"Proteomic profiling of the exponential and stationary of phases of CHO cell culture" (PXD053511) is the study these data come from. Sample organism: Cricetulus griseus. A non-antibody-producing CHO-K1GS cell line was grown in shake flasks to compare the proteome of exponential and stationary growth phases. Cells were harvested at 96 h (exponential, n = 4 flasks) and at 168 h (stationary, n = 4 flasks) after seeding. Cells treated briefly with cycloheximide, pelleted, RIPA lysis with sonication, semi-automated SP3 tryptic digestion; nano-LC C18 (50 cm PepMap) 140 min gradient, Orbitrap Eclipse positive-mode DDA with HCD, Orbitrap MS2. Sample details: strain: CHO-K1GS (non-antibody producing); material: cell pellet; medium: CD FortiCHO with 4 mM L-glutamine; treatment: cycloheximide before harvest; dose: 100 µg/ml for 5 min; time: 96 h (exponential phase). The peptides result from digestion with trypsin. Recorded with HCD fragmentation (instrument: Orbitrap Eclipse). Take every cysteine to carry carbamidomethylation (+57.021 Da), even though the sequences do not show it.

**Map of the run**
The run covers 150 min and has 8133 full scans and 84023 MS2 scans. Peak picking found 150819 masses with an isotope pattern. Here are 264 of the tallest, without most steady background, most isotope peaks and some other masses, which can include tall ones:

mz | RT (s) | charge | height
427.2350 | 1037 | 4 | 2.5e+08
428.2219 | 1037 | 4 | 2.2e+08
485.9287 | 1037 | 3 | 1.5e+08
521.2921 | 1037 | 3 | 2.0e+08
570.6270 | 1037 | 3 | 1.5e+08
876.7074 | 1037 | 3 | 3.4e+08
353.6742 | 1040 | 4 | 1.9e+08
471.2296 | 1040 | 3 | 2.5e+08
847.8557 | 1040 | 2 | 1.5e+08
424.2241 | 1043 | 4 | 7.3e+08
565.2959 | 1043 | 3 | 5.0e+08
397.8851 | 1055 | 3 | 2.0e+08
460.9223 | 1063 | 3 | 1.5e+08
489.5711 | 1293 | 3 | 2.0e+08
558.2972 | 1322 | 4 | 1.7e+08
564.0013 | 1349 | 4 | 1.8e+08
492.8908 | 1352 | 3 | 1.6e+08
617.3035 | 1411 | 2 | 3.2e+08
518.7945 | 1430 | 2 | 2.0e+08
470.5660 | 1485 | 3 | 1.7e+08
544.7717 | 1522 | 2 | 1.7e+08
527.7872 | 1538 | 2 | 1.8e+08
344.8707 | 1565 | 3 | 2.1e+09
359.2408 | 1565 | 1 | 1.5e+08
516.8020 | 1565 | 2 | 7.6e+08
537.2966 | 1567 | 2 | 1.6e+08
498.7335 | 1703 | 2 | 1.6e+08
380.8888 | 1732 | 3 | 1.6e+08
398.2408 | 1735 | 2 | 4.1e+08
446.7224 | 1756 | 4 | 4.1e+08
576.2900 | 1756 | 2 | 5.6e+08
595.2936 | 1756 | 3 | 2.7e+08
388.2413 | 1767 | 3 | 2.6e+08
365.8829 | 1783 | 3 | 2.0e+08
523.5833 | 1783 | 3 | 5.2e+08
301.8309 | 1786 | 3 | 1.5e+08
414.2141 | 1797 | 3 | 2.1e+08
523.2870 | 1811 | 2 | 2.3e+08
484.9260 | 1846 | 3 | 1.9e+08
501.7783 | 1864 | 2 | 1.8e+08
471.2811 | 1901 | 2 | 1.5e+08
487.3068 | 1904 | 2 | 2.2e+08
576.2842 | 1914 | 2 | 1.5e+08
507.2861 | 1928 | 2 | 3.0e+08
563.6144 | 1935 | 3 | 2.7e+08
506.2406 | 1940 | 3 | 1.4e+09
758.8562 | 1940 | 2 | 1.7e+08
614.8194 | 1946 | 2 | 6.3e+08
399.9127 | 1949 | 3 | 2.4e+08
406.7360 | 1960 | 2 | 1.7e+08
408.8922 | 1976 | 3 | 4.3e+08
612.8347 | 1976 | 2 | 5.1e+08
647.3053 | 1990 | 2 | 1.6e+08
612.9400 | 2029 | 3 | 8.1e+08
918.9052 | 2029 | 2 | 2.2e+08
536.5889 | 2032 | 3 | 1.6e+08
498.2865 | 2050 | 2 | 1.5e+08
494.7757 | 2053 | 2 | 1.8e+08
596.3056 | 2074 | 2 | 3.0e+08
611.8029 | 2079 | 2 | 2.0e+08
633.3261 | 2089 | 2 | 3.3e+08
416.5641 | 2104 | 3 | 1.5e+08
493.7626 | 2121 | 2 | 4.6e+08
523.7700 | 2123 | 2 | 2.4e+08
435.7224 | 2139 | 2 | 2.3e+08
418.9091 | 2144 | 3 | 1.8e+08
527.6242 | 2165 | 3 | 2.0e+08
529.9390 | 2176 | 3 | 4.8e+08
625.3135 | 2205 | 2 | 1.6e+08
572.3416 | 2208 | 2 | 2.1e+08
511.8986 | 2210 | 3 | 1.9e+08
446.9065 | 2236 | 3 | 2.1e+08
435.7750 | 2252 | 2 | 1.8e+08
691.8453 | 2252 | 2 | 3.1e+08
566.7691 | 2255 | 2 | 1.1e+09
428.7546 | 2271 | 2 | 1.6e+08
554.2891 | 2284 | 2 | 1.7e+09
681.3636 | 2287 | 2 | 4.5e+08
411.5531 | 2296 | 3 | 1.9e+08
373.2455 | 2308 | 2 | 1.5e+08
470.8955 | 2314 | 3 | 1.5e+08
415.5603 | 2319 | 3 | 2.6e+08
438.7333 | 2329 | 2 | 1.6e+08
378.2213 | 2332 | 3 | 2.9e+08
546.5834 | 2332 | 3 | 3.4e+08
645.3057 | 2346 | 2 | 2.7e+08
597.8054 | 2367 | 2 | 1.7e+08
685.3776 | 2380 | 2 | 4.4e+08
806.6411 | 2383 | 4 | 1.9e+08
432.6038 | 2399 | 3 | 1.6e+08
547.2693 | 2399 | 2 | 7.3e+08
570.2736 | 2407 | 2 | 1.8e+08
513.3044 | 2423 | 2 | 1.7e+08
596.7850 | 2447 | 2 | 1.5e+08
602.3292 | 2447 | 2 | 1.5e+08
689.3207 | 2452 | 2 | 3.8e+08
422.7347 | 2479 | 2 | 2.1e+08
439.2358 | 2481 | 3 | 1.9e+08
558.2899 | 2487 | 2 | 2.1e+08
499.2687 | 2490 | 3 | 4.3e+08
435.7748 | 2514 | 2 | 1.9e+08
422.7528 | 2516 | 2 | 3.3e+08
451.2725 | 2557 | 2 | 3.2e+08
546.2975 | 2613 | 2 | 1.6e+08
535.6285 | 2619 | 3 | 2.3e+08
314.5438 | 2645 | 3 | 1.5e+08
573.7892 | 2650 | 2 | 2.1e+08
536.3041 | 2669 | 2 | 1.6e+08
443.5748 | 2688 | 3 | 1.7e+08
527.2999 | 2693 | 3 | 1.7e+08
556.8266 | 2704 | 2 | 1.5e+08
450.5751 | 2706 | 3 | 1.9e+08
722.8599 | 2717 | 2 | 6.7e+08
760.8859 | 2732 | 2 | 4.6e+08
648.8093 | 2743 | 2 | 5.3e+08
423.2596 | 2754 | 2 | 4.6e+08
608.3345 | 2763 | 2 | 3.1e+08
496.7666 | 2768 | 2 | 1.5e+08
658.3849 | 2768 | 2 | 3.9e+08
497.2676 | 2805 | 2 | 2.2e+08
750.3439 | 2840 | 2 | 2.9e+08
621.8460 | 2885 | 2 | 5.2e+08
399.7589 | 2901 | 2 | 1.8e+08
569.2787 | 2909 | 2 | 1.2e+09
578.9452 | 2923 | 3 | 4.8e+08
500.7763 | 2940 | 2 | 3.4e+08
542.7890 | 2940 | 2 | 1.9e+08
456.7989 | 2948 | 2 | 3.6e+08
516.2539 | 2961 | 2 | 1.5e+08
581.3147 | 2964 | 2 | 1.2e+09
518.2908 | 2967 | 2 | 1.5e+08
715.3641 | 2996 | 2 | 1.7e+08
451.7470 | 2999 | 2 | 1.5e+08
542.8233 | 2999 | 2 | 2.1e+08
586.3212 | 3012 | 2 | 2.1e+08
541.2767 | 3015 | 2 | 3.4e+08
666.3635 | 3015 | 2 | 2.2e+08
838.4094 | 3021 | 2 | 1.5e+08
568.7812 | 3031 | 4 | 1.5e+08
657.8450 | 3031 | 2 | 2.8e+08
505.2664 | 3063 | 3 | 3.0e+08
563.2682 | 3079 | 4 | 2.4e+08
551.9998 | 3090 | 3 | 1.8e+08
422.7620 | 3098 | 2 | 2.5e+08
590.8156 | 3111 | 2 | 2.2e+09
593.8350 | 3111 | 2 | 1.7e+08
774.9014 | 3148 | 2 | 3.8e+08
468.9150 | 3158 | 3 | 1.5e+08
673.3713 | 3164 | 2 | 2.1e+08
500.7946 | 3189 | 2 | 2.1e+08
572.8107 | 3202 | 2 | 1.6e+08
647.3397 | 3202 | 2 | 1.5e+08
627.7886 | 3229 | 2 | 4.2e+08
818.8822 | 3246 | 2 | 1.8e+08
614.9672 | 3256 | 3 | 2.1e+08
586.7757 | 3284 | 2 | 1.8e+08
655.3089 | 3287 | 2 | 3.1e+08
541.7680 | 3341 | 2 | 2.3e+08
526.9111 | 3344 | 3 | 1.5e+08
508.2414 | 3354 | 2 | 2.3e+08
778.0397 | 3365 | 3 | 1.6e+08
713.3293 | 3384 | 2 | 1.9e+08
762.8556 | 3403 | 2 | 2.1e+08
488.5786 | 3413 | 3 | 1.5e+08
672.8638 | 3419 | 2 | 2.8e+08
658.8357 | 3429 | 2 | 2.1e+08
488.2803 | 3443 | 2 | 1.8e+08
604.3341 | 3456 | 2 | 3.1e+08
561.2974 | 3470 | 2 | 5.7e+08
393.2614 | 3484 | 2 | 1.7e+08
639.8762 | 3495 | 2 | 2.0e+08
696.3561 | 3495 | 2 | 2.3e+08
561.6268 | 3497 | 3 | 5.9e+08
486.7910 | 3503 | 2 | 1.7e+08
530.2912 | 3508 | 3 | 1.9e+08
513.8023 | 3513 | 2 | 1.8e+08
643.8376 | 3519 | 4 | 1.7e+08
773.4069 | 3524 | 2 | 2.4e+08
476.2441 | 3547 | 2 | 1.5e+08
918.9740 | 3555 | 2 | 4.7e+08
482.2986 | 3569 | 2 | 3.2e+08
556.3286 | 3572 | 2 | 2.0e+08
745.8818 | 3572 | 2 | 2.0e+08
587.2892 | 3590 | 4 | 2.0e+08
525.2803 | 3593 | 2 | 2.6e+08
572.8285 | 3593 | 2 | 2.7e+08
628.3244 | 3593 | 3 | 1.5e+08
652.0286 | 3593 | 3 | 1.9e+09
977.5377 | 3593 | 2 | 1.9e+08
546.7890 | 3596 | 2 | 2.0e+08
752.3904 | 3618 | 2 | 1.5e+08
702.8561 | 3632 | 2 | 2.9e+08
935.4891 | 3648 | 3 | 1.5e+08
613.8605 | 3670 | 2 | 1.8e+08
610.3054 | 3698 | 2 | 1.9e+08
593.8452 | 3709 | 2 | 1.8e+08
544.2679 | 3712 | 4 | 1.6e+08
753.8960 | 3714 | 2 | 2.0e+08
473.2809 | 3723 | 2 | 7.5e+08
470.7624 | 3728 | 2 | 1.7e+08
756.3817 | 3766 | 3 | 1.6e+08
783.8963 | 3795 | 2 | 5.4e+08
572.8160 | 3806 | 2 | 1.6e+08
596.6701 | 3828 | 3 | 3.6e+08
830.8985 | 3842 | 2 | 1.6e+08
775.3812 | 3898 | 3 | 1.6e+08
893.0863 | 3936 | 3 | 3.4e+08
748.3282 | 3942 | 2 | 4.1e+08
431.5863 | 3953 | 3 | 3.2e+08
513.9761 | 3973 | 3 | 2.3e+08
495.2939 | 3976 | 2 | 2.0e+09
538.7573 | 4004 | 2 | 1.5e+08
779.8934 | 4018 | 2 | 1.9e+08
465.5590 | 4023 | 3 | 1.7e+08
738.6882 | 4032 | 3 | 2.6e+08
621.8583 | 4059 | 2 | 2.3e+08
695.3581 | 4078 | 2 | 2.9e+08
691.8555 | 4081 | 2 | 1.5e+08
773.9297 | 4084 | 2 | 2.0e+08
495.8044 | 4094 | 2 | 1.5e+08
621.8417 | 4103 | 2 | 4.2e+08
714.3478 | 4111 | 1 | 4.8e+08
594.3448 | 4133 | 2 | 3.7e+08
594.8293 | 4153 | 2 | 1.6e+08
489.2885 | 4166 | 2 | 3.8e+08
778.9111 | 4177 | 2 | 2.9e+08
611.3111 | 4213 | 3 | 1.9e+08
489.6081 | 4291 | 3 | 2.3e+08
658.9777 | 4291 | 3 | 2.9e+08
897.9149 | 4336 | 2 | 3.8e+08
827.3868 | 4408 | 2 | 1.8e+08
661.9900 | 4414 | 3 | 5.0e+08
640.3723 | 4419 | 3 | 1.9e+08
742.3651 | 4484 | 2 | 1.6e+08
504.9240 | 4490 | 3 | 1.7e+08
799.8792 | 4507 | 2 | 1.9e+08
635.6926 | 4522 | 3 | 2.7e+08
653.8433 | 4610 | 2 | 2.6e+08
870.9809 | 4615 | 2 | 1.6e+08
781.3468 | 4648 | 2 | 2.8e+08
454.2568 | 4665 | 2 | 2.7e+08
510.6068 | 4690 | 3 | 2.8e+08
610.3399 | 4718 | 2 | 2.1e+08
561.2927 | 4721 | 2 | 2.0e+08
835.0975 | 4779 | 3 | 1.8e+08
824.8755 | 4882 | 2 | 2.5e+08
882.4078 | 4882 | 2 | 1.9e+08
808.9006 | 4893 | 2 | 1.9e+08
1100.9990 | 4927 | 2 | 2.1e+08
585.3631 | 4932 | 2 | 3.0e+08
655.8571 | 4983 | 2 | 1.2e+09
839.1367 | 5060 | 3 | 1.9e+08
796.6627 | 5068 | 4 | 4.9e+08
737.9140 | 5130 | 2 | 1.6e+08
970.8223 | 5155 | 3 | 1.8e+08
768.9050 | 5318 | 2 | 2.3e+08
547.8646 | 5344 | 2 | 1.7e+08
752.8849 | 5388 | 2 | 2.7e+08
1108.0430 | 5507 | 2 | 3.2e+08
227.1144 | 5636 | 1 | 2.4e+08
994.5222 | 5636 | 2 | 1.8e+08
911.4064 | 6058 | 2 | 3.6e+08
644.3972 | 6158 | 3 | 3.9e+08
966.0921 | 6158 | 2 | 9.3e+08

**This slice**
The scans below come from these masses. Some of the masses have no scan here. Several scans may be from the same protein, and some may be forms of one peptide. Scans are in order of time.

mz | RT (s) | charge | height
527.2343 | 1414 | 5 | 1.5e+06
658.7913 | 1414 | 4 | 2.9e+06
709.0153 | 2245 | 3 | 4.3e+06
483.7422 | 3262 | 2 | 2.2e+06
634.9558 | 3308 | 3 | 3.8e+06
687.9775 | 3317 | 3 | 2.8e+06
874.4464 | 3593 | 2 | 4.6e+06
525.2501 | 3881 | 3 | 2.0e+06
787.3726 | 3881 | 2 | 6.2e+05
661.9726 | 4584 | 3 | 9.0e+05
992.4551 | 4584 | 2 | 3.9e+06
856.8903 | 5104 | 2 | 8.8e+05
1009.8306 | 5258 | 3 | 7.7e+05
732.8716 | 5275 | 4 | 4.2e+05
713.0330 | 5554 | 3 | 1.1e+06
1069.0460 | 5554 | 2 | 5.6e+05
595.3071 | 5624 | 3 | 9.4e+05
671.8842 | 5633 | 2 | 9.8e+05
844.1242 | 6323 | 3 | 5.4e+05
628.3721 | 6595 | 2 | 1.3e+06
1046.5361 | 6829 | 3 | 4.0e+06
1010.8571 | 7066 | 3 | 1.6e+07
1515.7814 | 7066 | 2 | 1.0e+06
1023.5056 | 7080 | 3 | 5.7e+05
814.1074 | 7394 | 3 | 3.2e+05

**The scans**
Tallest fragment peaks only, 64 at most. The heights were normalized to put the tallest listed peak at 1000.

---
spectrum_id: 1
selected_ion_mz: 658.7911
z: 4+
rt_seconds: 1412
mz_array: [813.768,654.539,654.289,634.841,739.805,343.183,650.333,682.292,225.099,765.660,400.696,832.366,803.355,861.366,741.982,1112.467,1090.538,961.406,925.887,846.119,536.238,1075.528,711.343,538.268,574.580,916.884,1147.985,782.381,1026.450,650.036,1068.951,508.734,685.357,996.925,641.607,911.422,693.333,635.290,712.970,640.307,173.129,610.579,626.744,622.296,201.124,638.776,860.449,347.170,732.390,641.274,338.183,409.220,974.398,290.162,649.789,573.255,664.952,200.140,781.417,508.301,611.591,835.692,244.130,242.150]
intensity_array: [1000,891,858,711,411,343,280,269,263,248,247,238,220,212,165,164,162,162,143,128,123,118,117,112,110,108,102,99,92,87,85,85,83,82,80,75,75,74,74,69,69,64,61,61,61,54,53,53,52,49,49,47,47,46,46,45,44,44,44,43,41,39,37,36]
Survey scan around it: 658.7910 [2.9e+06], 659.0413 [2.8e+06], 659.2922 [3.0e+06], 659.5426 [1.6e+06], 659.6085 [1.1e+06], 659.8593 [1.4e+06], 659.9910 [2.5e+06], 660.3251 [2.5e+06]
Explained peaks: 654.539 is parent-17(4+), 654.289 is parent-18(4+), 739.805 is y12(2+), 343.183 is y5(2+), 682.292 is y11(2+), 225.099 is b2, 765.660 is y21(3+), 400.696 is y6(2+), 832.366 is y23(3+), 803.355 is y22(3+), 861.366 is y14(2+), 741.982 is y20(3+), 1112.467 is y20(2+), 961.406 is y16(2+), 925.887 is y15(2+), 536.238 is y13(3+), 711.343 is b8, 574.580 is y14(3+), 916.884 is b18(2+), 1147.985 is y21(2+), 782.381 is b9, 1026.450 is b11, 1068.951 is y19(2+), 508.734 is y8(2+), 685.357 is y5, 996.925 is y17(2+), 641.607 is y16(3+) iso1, 911.422 is b10, 693.333 is b8-18, 635.290 is b13(2+), 712.970 is y19(3+), 640.307 is b7, 173.129 is SL-28 internal, 622.296 is b7-18, 201.124 is SL internal, 638.776 is y10(2+), 347.170 is b8-18(2+), 641.274 is y16(3+), 338.183 is b3, 409.220 is b4, 974.398 is b19(2+), 573.255 is y9(2+), 664.952 is y17(3+), 508.301 is y4-17, 611.591 is b18(3+), 244.130 is DK internal
Candidate peptides:
1. HSLASGSAAEDKDSMETDDCPRPR - 0.99
Protein: Nucleoporin NUP188 (LOC100753702, A0A8C2MUP0)

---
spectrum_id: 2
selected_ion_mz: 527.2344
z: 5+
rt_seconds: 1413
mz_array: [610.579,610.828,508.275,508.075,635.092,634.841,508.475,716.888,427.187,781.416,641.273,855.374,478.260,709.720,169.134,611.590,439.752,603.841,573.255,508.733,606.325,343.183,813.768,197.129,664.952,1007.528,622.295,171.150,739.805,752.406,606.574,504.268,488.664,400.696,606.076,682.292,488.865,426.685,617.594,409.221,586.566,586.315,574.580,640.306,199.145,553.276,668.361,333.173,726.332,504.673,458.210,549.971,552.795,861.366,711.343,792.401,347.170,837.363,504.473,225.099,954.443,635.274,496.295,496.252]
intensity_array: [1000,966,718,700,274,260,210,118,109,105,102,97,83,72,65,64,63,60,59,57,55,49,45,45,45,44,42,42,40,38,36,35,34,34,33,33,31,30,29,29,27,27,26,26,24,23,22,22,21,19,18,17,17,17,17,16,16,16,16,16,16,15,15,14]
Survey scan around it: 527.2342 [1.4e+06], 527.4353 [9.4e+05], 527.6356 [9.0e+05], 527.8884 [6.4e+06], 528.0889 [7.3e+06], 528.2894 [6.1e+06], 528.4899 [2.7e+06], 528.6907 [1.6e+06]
The same neutral mass as scan 1, in a different charge state and at about the same time. Shared peaks include scan 1's y8(2+), y9(2+), y11(2+), y12(2+), y14(2+), y14(3+), y16(3+) and y17(3+).
Explained peaks: 641.273 is y16(3+), 611.590 is b18(3+), 573.255 is y9(2+), 508.733 is y8(2+), 343.183 is y5(2+), 664.952 is y17(3+), 622.295 is b7-18, 739.805 is y12(2+), 400.696 is y6(2+), 682.292 is y11(2+), 617.594 is y15(3+), 409.221 is b4, 574.580 is y14(3+), 640.306 is b7, 553.276 is b6, 458.210 is y7(2+), 861.366 is y14(2+), 711.343 is b8, 347.170 is b8-18(2+), 225.099 is b2, 496.252 is b5
Candidate peptides:
1. HSLASGSAAEDKDSMETDDCPRPR - 0.90
Protein: Nucleoporin NUP188 (LOC100753702, A0A8C2MUP0)

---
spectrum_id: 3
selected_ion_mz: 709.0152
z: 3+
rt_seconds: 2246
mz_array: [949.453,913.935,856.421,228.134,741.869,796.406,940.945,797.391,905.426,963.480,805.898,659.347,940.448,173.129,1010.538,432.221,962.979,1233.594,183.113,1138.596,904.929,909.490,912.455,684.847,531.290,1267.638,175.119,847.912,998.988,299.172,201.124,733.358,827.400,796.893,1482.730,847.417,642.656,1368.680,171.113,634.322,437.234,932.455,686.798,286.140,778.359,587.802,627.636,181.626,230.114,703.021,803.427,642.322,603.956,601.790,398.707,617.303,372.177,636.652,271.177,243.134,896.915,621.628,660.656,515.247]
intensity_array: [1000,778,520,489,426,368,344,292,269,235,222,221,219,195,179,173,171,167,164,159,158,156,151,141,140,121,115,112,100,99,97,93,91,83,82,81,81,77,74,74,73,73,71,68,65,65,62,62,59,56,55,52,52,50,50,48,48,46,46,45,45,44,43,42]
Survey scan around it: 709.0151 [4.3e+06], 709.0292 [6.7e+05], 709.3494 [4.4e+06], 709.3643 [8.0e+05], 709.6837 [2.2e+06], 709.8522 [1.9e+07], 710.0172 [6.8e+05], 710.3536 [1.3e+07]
Explained peaks: 949.453 is y16(2+), 913.935 is y15(2+), 856.421 is y14(2+), 228.134 is b3, 741.869 is y12(2+), 796.406 is y6, 940.945 is y16-17(2+), 797.391 is y13-17(2+), 905.426 is y15-17(2+), 805.898 is y13(2+), 659.347 is y5, 940.448 is y16-18(2+), 1010.538 is y8, 432.221 is y3, 1138.596 is y9, 904.929 is y15-18(2+), 909.490 is y7, 684.847 is y11(2+), 531.290 is y4, 1267.638 is y10, 175.119 is y1, 847.912 is y14-17(2+), 998.988 is y17(2+), 299.172 is b4, 733.358 is y12-17(2+), 796.893 is y13-18(2+), 1482.730 is y12, 847.417 is b16(2+), 1368.680 is y11, 171.113 is AV internal, 634.322 is y10(2+), 286.140 is VAD internal, 230.114 is TQ internal, 642.322 is y5-17, 398.707 is y6(2+), 271.177 is a4, 515.247 is b6
Candidate peptides:
1. GAVADTQNTEQTLHQVQER - 0.99
Protein: Laminin subunit beta-2 (Lamb2, G3IB69)

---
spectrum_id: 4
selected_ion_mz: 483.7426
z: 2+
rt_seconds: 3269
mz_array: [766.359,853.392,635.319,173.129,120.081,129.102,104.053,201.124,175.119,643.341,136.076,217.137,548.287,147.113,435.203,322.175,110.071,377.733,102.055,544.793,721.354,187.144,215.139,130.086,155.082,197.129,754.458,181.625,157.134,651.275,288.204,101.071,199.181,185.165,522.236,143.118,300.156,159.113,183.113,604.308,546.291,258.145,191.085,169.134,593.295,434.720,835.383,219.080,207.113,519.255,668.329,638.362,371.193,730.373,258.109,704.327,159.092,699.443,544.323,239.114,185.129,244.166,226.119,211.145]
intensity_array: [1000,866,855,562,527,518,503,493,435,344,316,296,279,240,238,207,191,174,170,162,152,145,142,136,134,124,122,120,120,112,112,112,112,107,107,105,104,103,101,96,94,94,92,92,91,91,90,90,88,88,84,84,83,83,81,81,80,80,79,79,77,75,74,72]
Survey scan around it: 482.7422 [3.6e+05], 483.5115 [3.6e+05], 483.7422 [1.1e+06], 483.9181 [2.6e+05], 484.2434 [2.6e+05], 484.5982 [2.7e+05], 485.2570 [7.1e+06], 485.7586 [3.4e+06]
Explained peaks: 766.359 is y6, 853.392 is y7, 635.319 is y5, 173.129 is a2, 104.053 is M immonium, 201.124 is b2, 175.119 is y1, 548.287 is y4, 435.203 is y3, 102.055 is E immonium, 183.113 is b2-18, 191.085 is SM-28 internal, 835.383 is y7-18, 219.080 is SM internal
Candidate peptides:
1. LSMSLMER - 0.99
Protein: Nucleoporin NUP188 (LOC100753702, A0A8C2MUP0)

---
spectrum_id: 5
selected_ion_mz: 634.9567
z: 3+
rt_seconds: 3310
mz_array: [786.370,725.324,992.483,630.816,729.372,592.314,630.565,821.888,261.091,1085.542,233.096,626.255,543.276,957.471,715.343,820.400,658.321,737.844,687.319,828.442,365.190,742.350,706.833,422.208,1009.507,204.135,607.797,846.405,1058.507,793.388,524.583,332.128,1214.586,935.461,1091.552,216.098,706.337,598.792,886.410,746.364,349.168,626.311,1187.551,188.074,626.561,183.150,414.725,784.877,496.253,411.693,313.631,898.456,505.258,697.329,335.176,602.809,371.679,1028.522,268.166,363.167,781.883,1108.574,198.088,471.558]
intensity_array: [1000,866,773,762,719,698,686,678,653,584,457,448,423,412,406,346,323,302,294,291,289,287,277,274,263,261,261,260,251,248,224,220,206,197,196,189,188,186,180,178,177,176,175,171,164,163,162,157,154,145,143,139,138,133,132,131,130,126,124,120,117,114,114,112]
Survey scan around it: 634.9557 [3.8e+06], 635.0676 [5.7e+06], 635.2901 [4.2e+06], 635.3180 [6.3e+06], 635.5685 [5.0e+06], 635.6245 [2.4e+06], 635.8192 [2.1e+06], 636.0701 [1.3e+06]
Explained peaks: 786.370 is y13(2+), 821.888 is y14(2+), 261.091 is b2, 233.096 is a2, 820.400 is y7, 737.844 is y12(2+), 687.319 is y11(2+), 1058.507 is y9, 524.583 is y13(3+), 332.128 is b3, 886.410 is y15(2+), 1187.551 is y10
Candidate peptides:
1. MEAPTWETHGNLMTER - 0.99
Protein: Nucleoporin NUP188 (LOC100753702, A0A8C2MUP0)
Probable second peptide in the scan: QDENRVPLGVNTEGAEVHGLSMGK/4 at m/z 635.07, with 204.135 is y2, 335.176 is y3, 422.208 is y4, 592.314 is y6, 729.372 is y7, 742.350 is b6, 828.442 is y8, 1009.507 is b9, 1028.522 is y10, 1085.542 is y11, 1108.574 is b10, 1214.586 is y12

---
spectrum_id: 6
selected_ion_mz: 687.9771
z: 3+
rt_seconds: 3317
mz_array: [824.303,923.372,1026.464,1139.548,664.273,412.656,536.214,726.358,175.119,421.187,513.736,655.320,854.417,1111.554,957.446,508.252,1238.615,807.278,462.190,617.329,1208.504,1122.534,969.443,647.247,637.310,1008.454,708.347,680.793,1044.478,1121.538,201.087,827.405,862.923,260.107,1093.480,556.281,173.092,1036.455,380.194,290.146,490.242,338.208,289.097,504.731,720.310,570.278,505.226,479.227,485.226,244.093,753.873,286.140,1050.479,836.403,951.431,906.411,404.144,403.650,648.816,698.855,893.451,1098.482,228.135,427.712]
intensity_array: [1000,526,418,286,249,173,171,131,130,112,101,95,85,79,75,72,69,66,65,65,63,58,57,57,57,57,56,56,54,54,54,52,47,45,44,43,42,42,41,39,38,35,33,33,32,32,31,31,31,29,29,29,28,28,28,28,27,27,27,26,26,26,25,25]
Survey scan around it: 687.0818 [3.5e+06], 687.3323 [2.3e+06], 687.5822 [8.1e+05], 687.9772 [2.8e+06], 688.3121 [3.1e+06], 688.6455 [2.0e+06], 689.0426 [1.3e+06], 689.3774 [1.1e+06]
Explained peaks: 824.303 is y6, 923.372 is y7, 1026.464 is b9, 1139.548 is b10, 664.273 is y5, 412.656 is y6(2+), 536.214 is y4, 726.358 is b6, 175.119 is y1, 421.187 is y3, 513.736 is b9(2+), 655.320 is b5, 854.417 is b7, 1111.554 is a10, 508.252 is b4, 1238.615 is b11, 807.278 is y6-17, 462.190 is y7(2+), 1208.504 is y10, 1122.534 is b10-18 iso1, 969.443 is b8, 647.247 is y5-17, 637.310 is b5-18, 1008.454 is b9-18, 708.347 is b6-18, 1121.538 is b10-18, 260.107 is VC internal, 1093.480 is y9, 1036.455 is y8, 380.194 is b3, 290.146 is y2, 490.242 is b4-18, 289.097 is CQ internal, 504.731 is b9-18(2+), 570.278 is b10(2+), 505.226 is b9-17(2+), 485.226 is b8(2+), 244.093 is QD internal, 286.140 is DGL internal, 836.403 is b7-18, 951.431 is b8-18, 404.144 is y6-17(2+), 403.650 is y6-18(2+), 427.712 is b7(2+)
Candidate peptides:
1. ELHQFAQDGLVCQDMDR - 0.99
Protein: Nucleoporin NUP188 (LOC100753702, A0A8C2MUP0)

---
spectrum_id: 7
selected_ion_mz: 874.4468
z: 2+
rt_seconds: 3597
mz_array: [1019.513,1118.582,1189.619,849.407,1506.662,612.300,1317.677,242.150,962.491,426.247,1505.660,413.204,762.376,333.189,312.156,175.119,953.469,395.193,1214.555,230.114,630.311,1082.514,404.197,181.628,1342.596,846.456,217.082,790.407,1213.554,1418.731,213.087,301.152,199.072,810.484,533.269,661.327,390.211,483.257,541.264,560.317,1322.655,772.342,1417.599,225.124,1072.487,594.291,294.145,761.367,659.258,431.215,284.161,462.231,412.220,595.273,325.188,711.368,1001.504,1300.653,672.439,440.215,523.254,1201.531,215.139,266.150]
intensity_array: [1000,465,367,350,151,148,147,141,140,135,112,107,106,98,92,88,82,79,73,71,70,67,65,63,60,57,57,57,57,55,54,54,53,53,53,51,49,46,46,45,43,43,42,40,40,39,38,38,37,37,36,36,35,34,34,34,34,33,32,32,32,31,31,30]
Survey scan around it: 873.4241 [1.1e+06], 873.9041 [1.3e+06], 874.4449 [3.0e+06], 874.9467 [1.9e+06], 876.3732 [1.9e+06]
Explained peaks: 1019.513 is y10, 1118.582 is y11, 1189.619 is y12, 849.407 is y8, 612.300 is b6-18, 1317.677 is y13, 962.491 is y9, 413.204 is b4-18, 762.376 is y7, 333.189 is y3, 312.156 is b3-18, 175.119 is y1, 230.114 is TQ internal, 630.311 is b6, 217.082 is b2, 1418.731 is y14, 301.152 is TQA internal, 199.072 is b2-18, 533.269 is y5, 661.327 is y6, 541.264 is b5-18, 431.215 is b4, 462.231 is y4, 711.368 is b7-18, 1001.504 is y10-18, 1300.653 is y13-17, 215.139 is LT internal
Candidate peptides:
1. ESLTQAVGLSTQAEGTR - 0.99
Protein: Nucleoporin NUP188 (LOC100753702, A0A8C2MUP0)

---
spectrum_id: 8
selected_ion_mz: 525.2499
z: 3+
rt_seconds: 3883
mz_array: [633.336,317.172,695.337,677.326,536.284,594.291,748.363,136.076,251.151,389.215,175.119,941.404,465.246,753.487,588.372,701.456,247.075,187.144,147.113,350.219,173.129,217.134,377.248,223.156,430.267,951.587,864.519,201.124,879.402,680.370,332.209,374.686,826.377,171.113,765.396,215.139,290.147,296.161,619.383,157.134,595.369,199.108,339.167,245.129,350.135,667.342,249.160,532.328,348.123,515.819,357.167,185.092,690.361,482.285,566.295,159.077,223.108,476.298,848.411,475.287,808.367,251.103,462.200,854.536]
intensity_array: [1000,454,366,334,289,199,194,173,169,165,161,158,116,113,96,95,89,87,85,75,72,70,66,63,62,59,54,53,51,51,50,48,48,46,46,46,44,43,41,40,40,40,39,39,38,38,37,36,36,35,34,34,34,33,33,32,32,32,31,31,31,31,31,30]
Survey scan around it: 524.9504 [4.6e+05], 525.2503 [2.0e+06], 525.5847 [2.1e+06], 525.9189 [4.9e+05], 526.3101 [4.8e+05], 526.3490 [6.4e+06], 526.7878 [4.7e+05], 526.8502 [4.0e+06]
Explained peaks: 633.336 is y5, 317.172 is y5(2+), 695.337 is b6, 677.326 is b6-18, 536.284 is y4, 594.291 is b5, 748.363 is y6, 251.151 is b2, 389.215 is y3, 175.119 is y1, 941.404 is b8, 465.246 is b4, 247.075 is MD internal, 350.219 is b3, 217.134 is PF-28 internal, 223.156 is a2, 879.402 is y7, 332.209 is b3-18, 374.686 is y6(2+), 826.377 is b7, 290.147 is y2, 339.167 is b6-18(2+), 245.129 is PF internal, 667.342 is a6, 348.123 is TMD internal, 566.295 is a5, 808.367 is b7-18, 462.200 is b8-18(2+)
Candidate peptides:
1. HLVDETMDPFVDR - 0.99
Protein: Nucleoporin NUP188 (LOC100753702, A0A8C2MUP0)

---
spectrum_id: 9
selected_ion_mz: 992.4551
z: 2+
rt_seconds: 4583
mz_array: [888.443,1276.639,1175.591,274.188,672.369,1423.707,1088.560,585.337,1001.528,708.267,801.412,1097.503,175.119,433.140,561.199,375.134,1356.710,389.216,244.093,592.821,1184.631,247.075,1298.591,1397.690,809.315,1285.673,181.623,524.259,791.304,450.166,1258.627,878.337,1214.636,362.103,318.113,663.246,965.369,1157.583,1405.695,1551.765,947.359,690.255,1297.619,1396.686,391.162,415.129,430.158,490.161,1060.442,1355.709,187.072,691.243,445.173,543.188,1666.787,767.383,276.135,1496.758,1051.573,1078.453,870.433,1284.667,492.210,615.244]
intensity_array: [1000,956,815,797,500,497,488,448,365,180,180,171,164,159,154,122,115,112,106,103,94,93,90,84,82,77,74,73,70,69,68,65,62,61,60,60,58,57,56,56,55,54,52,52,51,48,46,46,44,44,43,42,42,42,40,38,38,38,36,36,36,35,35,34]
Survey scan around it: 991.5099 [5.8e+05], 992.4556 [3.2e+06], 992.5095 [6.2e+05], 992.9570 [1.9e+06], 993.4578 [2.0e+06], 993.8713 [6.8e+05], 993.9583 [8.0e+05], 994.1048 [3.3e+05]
Explained peaks: 888.443 is y8, 1276.639 is y12, 1175.591 is y11, 274.188 is y2, 672.369 is y6, 1423.707 is y13, 1088.560 is y10, 585.337 is y5, 1001.528 is y9, 708.267 is b6, 801.412 is y7, 175.119 is y1, 433.140 is b4, 561.199 is b5, 375.134 is MDQ internal, 389.216 is y3, 244.093 is DQ internal, 247.075 is DM internal, 809.315 is b7, 791.304 is b7-18, 1258.627 is y12-18, 878.337 is b8-18, 362.103 is DMD internal, 318.113 is b3, 965.369 is b9-18, 1157.583 is y11-18, 1405.695 is y13-18, 1551.765 is y14, 690.255 is b6-18, 391.162 is DQF internal, 415.129 is b4-18, 490.161 is DMDQ internal, 187.072 is b2, 691.243 is b6-17, 543.188 is b5-18, 1666.787 is y15, 767.383 is y14-18(2+), 276.135 is QF internal, 1078.453 is b10-18, 870.433 is y8-18, 492.210 is DQFT internal
Candidate peptides:
1. ADMDQFTSSISESPVDVR - 0.99
Protein: Amyloid beta precursor like protein 2 (Aplp2, A0A9J7JNS8)

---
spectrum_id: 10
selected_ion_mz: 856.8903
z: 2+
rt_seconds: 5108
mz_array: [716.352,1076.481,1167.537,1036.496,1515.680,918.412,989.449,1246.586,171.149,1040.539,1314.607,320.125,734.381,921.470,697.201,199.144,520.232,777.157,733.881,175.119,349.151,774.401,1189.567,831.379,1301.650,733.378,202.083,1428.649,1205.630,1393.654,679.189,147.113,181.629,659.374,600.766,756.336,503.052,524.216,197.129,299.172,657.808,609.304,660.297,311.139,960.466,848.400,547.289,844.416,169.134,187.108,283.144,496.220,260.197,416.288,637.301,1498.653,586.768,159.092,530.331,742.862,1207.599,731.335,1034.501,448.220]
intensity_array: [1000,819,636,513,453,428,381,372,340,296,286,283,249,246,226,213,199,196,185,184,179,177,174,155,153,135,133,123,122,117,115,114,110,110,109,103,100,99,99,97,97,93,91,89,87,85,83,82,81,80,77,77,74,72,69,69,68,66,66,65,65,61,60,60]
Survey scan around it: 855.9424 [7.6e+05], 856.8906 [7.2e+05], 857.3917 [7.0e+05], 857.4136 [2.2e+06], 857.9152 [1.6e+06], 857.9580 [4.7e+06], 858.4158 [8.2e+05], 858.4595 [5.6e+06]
Explained peaks: 716.352 is y6, 1076.481 is y10, 918.412 is y8, 989.449 is y9, 1246.586 is y12, 320.125 is b3, 520.232 is y4, 175.119 is y1, 1189.567 is y11, 831.379 is y7, 1393.654 is y13, 524.216 is b5, 609.304 is a6, 496.220 is a5, 637.301 is b6, 586.768 is y11-17(2+)
Candidate peptides:
1. DGFFGLSASDPVGCQR - 0.99
Protein: Laminin subunit beta-2 (Lamb2, G3IB69)
Probable second peptide in the scan: VVSNFMDFDENGVLK/2 at m/z 857.41, with 147.113 is y1, 199.144 is b2, 260.197 is y2, 416.288 is y4, 530.331 is y5, 547.289 is b5, 659.374 is y6, 774.401 is y7, 921.470 is y8, 1036.496 is y9, 1167.537 is y10, 1314.607 is y11, 1428.649 is y12, 1515.680 is y13

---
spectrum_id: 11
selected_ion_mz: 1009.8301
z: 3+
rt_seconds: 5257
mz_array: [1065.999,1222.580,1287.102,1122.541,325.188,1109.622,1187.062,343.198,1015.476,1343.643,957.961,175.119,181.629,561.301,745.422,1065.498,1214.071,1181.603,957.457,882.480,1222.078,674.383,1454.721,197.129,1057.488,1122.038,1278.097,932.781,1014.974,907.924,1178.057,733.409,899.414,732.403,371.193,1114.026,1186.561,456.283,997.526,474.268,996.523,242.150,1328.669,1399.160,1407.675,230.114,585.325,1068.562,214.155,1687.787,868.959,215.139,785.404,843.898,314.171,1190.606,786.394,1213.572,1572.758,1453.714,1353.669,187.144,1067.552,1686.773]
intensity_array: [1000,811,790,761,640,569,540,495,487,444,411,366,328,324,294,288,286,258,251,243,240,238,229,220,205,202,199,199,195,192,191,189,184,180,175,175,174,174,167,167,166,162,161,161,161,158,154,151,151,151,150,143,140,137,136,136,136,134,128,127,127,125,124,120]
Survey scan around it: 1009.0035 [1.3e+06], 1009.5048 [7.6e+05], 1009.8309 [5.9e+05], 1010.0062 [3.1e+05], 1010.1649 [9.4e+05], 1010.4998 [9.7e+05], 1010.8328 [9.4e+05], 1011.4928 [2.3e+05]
Explained peaks: 325.188 is b3-18, 343.198 is b3, 957.961 is y17(2+) iso1, 175.119 is y1, 561.301 is y5, 745.422 is y7, 1065.498 is y19(2+), 1214.071 is y22-17(2+) iso1, 1181.603 is y11, 957.457 is y17(2+), 882.480 is y8, 1222.078 is y22(2+), 674.383 is y6, 197.129 is b2-18, 1122.038 is y20(2+), 1278.097 is y23-17(2+), 1014.974 is y18(2+), 907.924 is y16(2+), 1178.057 is y21-17(2+), 899.414 is y16-17(2+), 371.193 is QLE internal, 1186.561 is y21(2+), 456.283 is b4, 997.526 is y9 iso1, 474.268 is y4, 996.523 is y9, 242.150 is QL internal, 1328.669 is y12, 230.114 is TQ internal, 585.325 is b5, 1068.562 is y10 iso1, 214.155 is QL-28 internal, 1687.787 is y15 iso1, 215.139 is b2, 785.404 is b7, 843.898 is y15(2+), 314.171 is LEA internal, 1213.572 is y22-17(2+), 187.144 is a2, 1067.552 is y10, 1686.773 is y15
Candidate peptides:
1. LTQLEAELTDVQDENFNANHALSGLER - 0.99
Protein: Laminin subunit beta-2 (Lamb2, G3IB69)

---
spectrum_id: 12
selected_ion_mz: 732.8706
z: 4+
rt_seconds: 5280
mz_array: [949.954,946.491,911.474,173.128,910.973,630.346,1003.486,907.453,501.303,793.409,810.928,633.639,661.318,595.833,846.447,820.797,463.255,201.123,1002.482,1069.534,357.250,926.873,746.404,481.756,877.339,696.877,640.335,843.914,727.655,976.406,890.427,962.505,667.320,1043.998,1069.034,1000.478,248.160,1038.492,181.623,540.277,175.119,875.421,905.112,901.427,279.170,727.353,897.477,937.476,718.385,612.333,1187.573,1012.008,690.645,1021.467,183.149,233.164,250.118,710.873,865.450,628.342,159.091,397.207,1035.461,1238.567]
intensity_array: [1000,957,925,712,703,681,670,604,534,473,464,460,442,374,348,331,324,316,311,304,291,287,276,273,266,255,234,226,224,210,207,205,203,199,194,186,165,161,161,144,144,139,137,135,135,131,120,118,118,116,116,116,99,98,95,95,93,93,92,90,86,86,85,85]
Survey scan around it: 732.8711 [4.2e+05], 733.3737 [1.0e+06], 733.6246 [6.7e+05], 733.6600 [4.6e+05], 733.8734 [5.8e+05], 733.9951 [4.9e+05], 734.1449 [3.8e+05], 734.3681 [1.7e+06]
Explained peaks: no assignments
Candidate peptides: unidentified

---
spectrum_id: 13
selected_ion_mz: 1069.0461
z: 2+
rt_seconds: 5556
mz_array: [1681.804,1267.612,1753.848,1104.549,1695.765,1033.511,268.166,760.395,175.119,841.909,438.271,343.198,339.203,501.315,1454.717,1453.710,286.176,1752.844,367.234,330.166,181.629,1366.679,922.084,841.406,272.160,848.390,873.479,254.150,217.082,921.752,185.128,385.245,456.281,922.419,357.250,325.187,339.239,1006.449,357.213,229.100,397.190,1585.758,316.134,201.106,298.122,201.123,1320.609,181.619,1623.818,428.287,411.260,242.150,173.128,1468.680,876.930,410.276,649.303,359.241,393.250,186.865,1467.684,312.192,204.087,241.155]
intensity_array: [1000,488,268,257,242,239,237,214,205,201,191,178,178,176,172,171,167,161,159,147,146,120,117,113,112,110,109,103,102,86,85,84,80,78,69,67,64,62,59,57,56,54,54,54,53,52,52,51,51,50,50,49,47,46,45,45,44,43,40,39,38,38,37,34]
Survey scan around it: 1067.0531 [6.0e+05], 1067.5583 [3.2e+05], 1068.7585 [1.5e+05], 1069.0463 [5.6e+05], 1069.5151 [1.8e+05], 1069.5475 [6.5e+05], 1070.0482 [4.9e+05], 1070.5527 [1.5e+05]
Explained peaks: 1681.804 is y16, 1267.612 is y12, 1753.848 is y17 iso1, 1104.549 is y11, 1033.511 is y10, 268.166 is b3-18, 760.395 is y8, 175.119 is y1, 841.909 is y16(2+) iso1, 438.271 is b5-18, 343.198 is ATVA internal, 501.315 is y5, 1454.717 is y14 iso1, 1453.710 is y14, 286.176 is b3, 1752.844 is y17, 367.234 is b4-18, 1366.679 is y13, 841.406 is y16(2+), 272.160 is ATV internal, 873.479 is y9, 254.150 is ATV-18 internal, 185.128 is b2, 385.245 is b4, 456.281 is b5, 357.250 is a4, 229.100 is PM internal, 316.134 is PMS internal, 201.106 is PM-28 internal, 298.122 is PMS-18 internal, 201.123 is TV internal, 428.287 is a5, 173.128 is TV-28 internal, 876.930 is y17(2+), 649.303 is PMSVYA internal, 359.241 is y3
Candidate peptides:
1. LATVAPMSVYACLGSDAAAIR - 0.99
Protein: Nucleoporin NUP188 (LOC100753702, A0A8C2MUP0)
Probable second peptide in the scan: SEIIPMFSNLASDEQDSVR/2 at m/z 1069.51, with 217.082 is b2, 330.166 is b3, 1006.449 is y9, 1320.609 is y12, 1695.765 is y15

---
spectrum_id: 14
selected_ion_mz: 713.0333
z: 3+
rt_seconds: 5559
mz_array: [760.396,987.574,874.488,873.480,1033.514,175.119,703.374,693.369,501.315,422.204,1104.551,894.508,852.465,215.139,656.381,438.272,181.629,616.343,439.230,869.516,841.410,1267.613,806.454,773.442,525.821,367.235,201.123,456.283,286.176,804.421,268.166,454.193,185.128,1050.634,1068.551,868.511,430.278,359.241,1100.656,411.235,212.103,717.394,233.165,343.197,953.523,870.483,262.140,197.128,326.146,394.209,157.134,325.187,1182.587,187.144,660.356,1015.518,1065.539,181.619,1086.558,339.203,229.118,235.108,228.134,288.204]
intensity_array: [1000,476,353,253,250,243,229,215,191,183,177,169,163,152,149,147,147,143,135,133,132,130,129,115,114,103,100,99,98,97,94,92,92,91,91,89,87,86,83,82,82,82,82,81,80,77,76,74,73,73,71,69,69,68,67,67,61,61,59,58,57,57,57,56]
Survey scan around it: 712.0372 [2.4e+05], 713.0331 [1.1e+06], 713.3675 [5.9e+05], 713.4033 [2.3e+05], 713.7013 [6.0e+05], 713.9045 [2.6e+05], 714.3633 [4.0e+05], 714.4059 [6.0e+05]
The same neutral mass as scan 13, at another charge and at about the same time. The peaks in common include scan 13's y3, y5, y8, y9, y10, y11, y12 and y16(2+).
Explained peaks: 760.396 is y8, 873.480 is y9, 1033.514 is y10, 175.119 is y1, 703.374 is y7, 501.315 is y5, 1104.551 is y11, 852.465 is b9-18, 438.272 is b5-18, 616.343 is y6, 841.410 is y16(2+), 1267.613 is y12, 367.235 is b4-18, 201.123 is TV internal, 456.283 is b5, 286.176 is b3, 268.166 is b3-18, 185.128 is b2, 430.278 is y4, 359.241 is y3, 343.197 is ATVA internal, 870.483 is b9, 157.134 is a2, 1086.558 is b11-18, 235.108 is YA internal, 288.204 is y2
Candidate peptides:
1. LATVAPMSVYACLGSDAAAIR - 0.99
Protein: Nucleoporin NUP188 (LOC100753702, A0A8C2MUP0)

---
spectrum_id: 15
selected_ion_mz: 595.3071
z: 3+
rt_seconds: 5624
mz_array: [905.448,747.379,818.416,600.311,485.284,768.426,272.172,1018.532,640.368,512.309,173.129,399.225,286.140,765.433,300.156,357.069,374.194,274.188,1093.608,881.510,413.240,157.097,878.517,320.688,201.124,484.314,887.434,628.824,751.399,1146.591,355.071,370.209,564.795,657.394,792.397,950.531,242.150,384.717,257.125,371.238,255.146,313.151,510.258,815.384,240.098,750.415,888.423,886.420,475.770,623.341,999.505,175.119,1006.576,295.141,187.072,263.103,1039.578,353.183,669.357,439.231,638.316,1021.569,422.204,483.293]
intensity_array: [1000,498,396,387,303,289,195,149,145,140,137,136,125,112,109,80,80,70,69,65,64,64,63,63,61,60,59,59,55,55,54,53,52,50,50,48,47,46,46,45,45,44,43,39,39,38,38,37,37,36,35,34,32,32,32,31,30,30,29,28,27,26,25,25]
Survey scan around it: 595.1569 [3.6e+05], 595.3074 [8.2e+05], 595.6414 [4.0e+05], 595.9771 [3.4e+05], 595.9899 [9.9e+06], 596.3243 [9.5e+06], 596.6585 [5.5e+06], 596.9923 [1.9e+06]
Explained peaks: 173.129 is a2, 274.188 is y2, 201.124 is b2, 792.397 is y15(2+), 815.384 is y7, 886.420 is y8, 999.505 is y9, 175.119 is y1
Candidate peptides:
1. SLADVDAILAHTMGDVR - 0.90
Protein: Laminin subunit beta-2 (Lamb2, G3IB69)
Probable second peptide in the scan: VGELLQQISAFDNVPR/3 at m/z 595.99, with 157.097 is b2, 272.172 is y2, 286.140 is b3, 371.238 is y3, 399.225 is b4, 485.284 is y4, 512.309 is b5, 600.311 is y5, 640.368 is b6, 747.379 is y6, 768.426 is b7, 818.416 is y7, 881.510 is b8, 905.448 is y8, 1018.532 is y9, 1039.578 is b10, 1146.591 is y10

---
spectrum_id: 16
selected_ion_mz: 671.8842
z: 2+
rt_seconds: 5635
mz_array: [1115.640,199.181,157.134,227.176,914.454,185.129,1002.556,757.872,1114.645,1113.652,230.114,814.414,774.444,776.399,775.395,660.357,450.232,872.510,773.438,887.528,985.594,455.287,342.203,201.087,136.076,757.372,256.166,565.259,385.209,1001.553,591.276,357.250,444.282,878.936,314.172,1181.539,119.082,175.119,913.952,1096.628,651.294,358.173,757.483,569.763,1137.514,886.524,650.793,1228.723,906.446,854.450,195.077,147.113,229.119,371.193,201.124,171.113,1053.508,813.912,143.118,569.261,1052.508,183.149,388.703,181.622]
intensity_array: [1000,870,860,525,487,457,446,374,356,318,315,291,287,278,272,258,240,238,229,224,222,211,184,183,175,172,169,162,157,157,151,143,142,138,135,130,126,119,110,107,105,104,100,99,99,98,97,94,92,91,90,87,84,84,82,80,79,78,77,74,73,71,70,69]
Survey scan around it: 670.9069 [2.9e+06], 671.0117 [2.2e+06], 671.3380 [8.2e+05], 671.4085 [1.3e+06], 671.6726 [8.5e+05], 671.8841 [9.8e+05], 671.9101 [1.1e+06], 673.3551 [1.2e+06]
Explained peaks: 1113.652 is y10, 230.114 is b2, 872.510 is y8, 985.594 is y9, 1096.628 is y10-17, 358.173 is b3, 757.483 is y7, 147.113 is y1, 569.261 is b5-17
Candidate peptides:
1. TQQLDALLEALK - 0.90
Protein: Laminin subunit beta-2 (Lamb2, G3IB69)
Probable second peptide in the scan: IILDLISESPIK/2 at m/z 670.91, with 227.176 is b2, 357.250 is y3, 444.282 is y4, 455.287 is b4, 660.357 is y6, 773.438 is y7, 886.524 is y8, 1001.553 is y9

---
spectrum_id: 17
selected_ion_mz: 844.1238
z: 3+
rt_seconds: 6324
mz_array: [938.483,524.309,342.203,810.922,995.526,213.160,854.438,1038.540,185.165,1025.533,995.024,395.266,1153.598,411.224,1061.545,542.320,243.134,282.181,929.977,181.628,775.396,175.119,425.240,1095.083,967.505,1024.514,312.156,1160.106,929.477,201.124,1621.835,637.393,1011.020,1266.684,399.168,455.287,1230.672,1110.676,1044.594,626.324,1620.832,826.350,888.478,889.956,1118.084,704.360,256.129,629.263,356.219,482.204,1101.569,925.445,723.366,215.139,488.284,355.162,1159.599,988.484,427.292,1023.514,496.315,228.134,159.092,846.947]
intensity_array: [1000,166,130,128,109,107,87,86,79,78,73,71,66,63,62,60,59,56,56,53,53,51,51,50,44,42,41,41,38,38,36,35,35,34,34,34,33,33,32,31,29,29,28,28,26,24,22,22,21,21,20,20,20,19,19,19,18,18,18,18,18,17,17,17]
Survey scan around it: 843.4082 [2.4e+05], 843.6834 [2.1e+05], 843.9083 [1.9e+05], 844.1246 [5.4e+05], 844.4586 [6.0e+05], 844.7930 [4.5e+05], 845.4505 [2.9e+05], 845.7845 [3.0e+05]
Explained peaks: 938.483 is y17(2+), 524.309 is b5-18, 342.203 is b3, 810.922 is y14(2+), 995.526 is y18(2+) iso1, 213.160 is b2, 854.438 is y15(2+), 1038.540 is y19(2+), 185.165 is a2, 1025.533 is y9, 995.024 is y18(2+), 1153.598 is y10, 542.320 is b5, 243.134 is LE internal, 282.181 is IPA internal, 929.977 is y17-17(2+), 775.396 is y7, 175.119 is y1, 1095.083 is y20(2+), 1160.106 is y21(2+) iso1, 929.477 is y17-18(2+), 201.124 is LS internal, 1621.835 is y14 iso1, 637.393 is b6-18, 1266.684 is y11, 455.287 is b4, 1620.832 is y14, 888.478 is y8, 889.956 is y16(2+), 704.360 is y6, 256.129 is PAS internal, 356.219 is LEL internal, 215.139 is LE-28 internal, 488.284 is y4, 355.162 is PEQ internal, 1159.599 is y21(2+), 427.292 is a4
Candidate peptides:
1. VLELSIPASPEQIQHLASEIAER - 0.99
Protein: Laminin subunit beta-2 (Lamb2, G3IB69)

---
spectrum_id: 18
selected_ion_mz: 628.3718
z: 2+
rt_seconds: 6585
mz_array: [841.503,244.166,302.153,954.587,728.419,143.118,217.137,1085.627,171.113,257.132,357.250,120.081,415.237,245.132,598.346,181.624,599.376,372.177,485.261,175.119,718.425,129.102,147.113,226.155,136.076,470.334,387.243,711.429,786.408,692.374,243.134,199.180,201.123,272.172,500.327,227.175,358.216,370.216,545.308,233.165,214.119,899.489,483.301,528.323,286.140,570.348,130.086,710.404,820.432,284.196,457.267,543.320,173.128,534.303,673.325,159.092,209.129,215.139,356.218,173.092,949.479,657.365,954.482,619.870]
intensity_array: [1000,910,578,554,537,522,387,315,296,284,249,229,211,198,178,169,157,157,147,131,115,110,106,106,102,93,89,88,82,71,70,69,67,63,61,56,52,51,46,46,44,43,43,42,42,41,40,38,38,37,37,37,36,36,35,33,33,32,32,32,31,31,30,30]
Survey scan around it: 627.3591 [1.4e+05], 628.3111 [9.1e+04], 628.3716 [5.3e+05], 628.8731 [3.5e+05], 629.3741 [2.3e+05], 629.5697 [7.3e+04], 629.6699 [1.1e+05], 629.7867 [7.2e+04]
Explained peaks: 841.503 is y7, 244.166 is y2, 302.153 is b3, 954.587 is y8, 728.419 is y6, 143.118 is a2, 217.137 is IM-28 internal, 1085.627 is y9, 171.113 is b2, 357.250 is y3, 415.237 is b4, 245.132 is IM internal, 599.376 is y5, 372.177 is LEE internal, 485.261 is LLEE internal, 129.102 is y1-18, 147.113 is y1, 226.155 is y2-18, 470.334 is y4, 387.243 is a4, 786.408 is b7, 243.134 is LE internal, 199.180 is LL-28 internal, 500.327 is a5, 227.175 is LL internal, 358.216 is IML internal, 899.489 is b8, 528.323 is b5, 130.086 is y1-17, 710.404 is y6-18, 543.320 is y9(2+), 215.139 is LE-28 internal, 356.218 is LLE internal, 657.365 is b6
Candidate peptides:
1. GIMLLEELLPK - 0.99
Protein: Mitochondrial fission 1 protein (H671_4g11937, A0A061I7Q0)

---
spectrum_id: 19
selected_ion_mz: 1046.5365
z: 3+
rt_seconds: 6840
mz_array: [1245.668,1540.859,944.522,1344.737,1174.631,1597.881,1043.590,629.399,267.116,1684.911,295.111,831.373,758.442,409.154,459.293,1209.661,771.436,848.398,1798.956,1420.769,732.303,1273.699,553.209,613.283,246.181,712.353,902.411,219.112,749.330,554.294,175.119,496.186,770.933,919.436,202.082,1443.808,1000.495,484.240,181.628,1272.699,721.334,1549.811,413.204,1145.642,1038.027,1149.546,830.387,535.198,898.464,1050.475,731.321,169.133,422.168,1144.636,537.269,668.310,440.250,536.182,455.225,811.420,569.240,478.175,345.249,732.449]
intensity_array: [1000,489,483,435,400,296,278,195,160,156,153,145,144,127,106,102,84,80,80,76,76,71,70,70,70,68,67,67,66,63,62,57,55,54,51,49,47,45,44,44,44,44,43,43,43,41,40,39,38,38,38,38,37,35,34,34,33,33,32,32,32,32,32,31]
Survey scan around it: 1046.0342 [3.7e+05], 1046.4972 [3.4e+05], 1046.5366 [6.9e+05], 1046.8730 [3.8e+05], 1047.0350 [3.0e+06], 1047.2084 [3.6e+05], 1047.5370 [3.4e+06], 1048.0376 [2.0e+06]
Explained peaks: 1209.661 is y13, 771.436 is y7, 613.283 is b6, 712.353 is b7, 484.240 is b5, 413.204 is b4, 811.420 is b8
Candidate peptides:
1. [Acetyl]-AVAEAEVVSALTADSAGTAATPGAAAAPQAQLSK - 0.60
Protein: Pseudouridylate synthase TRUB1 (Trub1, G3IET4), if the peptide is right
Probable second peptide in the scan: YMNSGPVVAMVWEGLNVVK/2 at m/z 1047.04, with 246.181 is y2, 295.111 is b2, 345.249 is y3, 409.154 is b3, 459.293 is y4, 496.186 is b4, 553.209 is b5, 629.399 is y6, 749.330 is b7, 758.442 is y7, 848.398 is b8, 919.436 is b9, 944.522 is y8, 1043.590 is y9, 1050.475 is b10, 1149.546 is b11, 1174.631 is y10, 1245.668 is y11, 1344.737 is y12, 1443.808 is y13, 1540.859 is y14, 1597.881 is y15, 1684.911 is y16, 1798.956 is y17

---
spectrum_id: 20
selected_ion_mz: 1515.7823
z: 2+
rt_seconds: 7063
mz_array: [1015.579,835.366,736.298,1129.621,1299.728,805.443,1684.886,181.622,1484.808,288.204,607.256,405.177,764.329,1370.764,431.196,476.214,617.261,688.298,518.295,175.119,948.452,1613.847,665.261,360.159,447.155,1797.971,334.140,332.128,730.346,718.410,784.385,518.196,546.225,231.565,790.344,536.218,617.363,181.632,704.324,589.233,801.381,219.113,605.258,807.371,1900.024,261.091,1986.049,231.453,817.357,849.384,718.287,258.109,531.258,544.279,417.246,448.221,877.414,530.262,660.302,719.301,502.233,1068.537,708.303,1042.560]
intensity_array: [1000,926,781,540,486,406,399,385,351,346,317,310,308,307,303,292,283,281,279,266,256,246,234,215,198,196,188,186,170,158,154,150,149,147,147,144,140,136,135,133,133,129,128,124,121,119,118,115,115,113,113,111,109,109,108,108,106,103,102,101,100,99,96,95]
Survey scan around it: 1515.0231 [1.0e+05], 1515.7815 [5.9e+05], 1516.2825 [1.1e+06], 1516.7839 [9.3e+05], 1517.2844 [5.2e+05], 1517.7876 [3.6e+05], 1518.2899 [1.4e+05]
Explained peaks: 1015.579 is y9, 835.366 is b8, 736.298 is b7, 1129.621 is y10, 1299.728 is y12, 805.443 is y7, 1684.886 is y16, 1484.808 is y14, 288.204 is y2, 607.256 is b6, 405.177 is b4, 1370.764 is y13, 431.196 is AMEV internal, 476.214 is b5, 518.295 is y4, 175.119 is y1, 948.452 is b9, 1613.847 is y15, 360.159 is MEV internal, 447.155 is DAME internal, 1797.971 is y17, 334.140 is FAD internal, 332.128 is AME internal, 718.410 is y6, 617.363 is y5, 219.113 is b2, 807.371 is a8, 261.091 is ME internal, 1986.049 is y19, 817.357 is b8-18, 718.287 is b7-18, 258.109 is ADA internal, 417.246 is y3, 448.221 is a5, 708.303 is a7
Candidate peptides:
1. AFADAMEVIPSTLAENAGLNPISTVTELR - 0.99
Protein: T-complex protein 1 subunit delta (Cct4, A0A8C2MDL6)

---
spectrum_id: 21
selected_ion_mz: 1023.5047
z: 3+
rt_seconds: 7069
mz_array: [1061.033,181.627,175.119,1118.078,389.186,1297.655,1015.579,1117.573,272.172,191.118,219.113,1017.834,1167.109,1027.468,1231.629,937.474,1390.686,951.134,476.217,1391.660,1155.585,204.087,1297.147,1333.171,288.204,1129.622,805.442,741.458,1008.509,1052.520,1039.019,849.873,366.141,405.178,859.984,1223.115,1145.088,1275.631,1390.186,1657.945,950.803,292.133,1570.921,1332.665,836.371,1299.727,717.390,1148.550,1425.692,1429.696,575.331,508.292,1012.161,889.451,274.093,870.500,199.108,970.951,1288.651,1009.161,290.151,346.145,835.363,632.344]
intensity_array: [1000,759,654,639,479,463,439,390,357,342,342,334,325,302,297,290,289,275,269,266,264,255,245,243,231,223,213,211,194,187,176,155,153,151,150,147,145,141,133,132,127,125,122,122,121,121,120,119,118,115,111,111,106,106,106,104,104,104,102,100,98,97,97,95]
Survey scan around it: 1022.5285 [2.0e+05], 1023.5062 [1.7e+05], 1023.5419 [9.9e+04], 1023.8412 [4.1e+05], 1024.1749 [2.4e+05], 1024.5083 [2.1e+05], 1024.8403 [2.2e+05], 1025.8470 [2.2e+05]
Compared with scan 20, the neutral mass is about 37.94 Da heavier. Shared peaks include scan 20's b5, b8, y1, y2, y7, y9, y10 and y12.
Explained peaks: 1061.033 is y20(2+), 175.119 is y1, 1118.078 is y21(2+) iso1, 1297.655 is y24(2+) iso1, 1015.579 is y9, 1117.573 is y21(2+), 191.118 is a2, 219.113 is b2, 1017.834 is parent-17(3+), 1167.109 is y22(2+), 1231.629 is y23(2+), 1390.686 is y26(2+) iso1, 951.134 is y27(3+) iso1, 476.217 is b5, 1297.147 is y24(2+), 1333.171 is y25(2+) iso1, 288.204 is y2, 1129.622 is y10, 805.442 is y7, 1052.520 is y20-17(2+), 405.178 is b4, 1223.115 is y23-17(2+), 1390.186 is y26(2+), 950.803 is y27(3+), 1332.665 is y25(2+), 1299.727 is y12, 1425.692 is y27(2+), 508.292 is y9(2+), 290.151 is b3, 835.363 is b8
Candidate peptides:
1. AFADAMEVIPSTLAENAGLNPISTVTELR + a calcium ion in place of two protons (+37.947 Da) (site open) - 0.90
Protein: T-complex protein 1 subunit delta (Cct4, A0A8C2MDL6)

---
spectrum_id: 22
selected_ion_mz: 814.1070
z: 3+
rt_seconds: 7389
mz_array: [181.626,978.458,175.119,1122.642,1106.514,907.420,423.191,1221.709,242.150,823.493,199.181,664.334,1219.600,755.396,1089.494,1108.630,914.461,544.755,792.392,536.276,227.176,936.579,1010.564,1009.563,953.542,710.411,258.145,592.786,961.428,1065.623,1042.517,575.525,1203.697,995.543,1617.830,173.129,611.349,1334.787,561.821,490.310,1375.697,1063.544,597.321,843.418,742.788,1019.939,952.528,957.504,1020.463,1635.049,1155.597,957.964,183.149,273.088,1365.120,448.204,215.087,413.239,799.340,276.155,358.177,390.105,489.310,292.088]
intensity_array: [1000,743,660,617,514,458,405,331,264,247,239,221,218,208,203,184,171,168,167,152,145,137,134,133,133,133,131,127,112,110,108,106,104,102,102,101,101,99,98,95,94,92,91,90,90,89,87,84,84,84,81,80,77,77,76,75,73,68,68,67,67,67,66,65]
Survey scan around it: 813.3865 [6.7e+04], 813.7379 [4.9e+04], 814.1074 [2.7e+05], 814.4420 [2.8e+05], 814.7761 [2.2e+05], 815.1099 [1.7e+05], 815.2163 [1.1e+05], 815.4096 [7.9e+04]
Explained peaks: 978.458 is y8, 1122.642 is b11, 1106.514 is y9, 907.420 is y7, 423.191 is y3, 1221.709 is b12, 242.150 is LQ internal, 823.493 is b8, 199.181 is a2, 664.334 is y5, 1219.600 is y10, 1089.494 is y9-17, 914.461 is y16-18(2+), 544.755 is y9-18(2+), 792.392 is y6, 536.276 is y4, 227.176 is b2, 936.579 is b9, 258.145 is y2-18, 961.428 is y8-17, 1065.623 is b10, 1042.517 is y9-64, 1203.697 is b12-18, 1617.830 is y14, 1334.787 is b13, 1375.697 is y12, 843.418 is y7-64, 1155.597 is y21-17(2+), 276.155 is y2
Candidate peptides:
1. ILGPLTEVLEGVLQADQQLM[Oxidation]EK - 0.99
Protein: Nucleoporin NUP188 (LOC100753702, A0A8C2MUP0)

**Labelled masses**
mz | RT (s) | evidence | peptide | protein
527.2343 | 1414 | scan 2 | HSLASGSAAEDKDSMETDDCPRPR | Nucleoporin NUP188 (A0A8C2MUP0)
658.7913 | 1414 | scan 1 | HSLASGSAAEDKDSMETDDCPRPR | Nucleoporin NUP188 (A0A8C2MUP0)
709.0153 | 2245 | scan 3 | GAVADTQNTEQTLHQVQER | Lamb2
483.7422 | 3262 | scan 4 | LSMSLMER | Nucleoporin NUP188 (A0A8C2MUP0)
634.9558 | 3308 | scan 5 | MEAPTWETHGNLMTER | Nucleoporin NUP188 (A0A8C2MUP0)
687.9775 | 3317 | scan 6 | ELHQFAQDGLVCQDMDR | Nucleoporin NUP188 (A0A8C2MUP0)
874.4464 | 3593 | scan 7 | ESLTQAVGLSTQAEGTR | Nucleoporin NUP188 (A0A8C2MUP0)
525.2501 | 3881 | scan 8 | HLVDETMDPFVDR | Nucleoporin NUP188 (A0A8C2MUP0)
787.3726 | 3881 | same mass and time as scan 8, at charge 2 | HLVDETMDPFVDR | Nucleoporin NUP188 (A0A8C2MUP0)
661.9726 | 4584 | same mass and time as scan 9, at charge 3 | ADMDQFTSSISESPVDVR | Aplp2
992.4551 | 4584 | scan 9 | ADMDQFTSSISESPVDVR | Aplp2
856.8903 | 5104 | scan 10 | DGFFGLSASDPVGCQR | Lamb2
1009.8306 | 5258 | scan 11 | LTQLEAELTDVQDENFNANHALSGLER | Lamb2
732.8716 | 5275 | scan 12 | not assigned | -
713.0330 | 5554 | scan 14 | LATVAPMSVYACLGSDAAAIR | Nucleoporin NUP188 (A0A8C2MUP0)
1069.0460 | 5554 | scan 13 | LATVAPMSVYACLGSDAAAIR | Nucleoporin NUP188 (A0A8C2MUP0)
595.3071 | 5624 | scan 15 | SLADVDAILAHTMGDVR | Lamb2
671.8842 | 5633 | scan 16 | TQQLDALLEALK | Lamb2
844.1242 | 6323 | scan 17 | VLELSIPASPEQIQHLASEIAER | Lamb2
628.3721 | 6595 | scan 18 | GIMLLEELLPK | Mitochondrial fission 1 protein (A0A061I7Q0)
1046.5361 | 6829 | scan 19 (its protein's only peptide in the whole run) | [Acetyl]-AVAEAEVVSALTADSAGTAATPGAAAAPQAQLSK (uncertain) | Trub1, if the peptide is right (rests on one peptide)
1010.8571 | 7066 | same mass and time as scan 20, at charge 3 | AFADAMEVIPSTLAENAGLNPISTVTELR | Cct4
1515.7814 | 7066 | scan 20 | AFADAMEVIPSTLAENAGLNPISTVTELR | Cct4
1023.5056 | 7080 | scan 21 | AFADAMEVIPSTLAENAGLNPISTVTELR with a calcium ion in place of two protons (+37.947 Da); the site is not settled | Cct4
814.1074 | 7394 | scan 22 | ILGPLTEVLEGVLQADQQLM[Oxidation]EK | Nucleoporin NUP188 (A0A8C2MUP0)

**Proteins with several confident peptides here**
- Scans 1, 2, 4, 5, 6, 7, 8, 13, 14 and 22: 8 peptides of Nucleoporin NUP188 (LOC100753702, A0A8C2MUP0). These scans cover residues 248-263, 317-329, 357-373, 943-963, 1245-1266, 1316-1339, 1464-1471 and 1706-1722 of its 1826 residues.
- Scans 3, 10, 11, 15, 16 and 17: 6 peptides of Laminin subunit beta-2 (Lamb2, G3IB69). These scans cover residues 457-472, 1278-1304, 1542-1564, 1567-1583, 1629-1647 and 1662-1673 of its 1800 residues.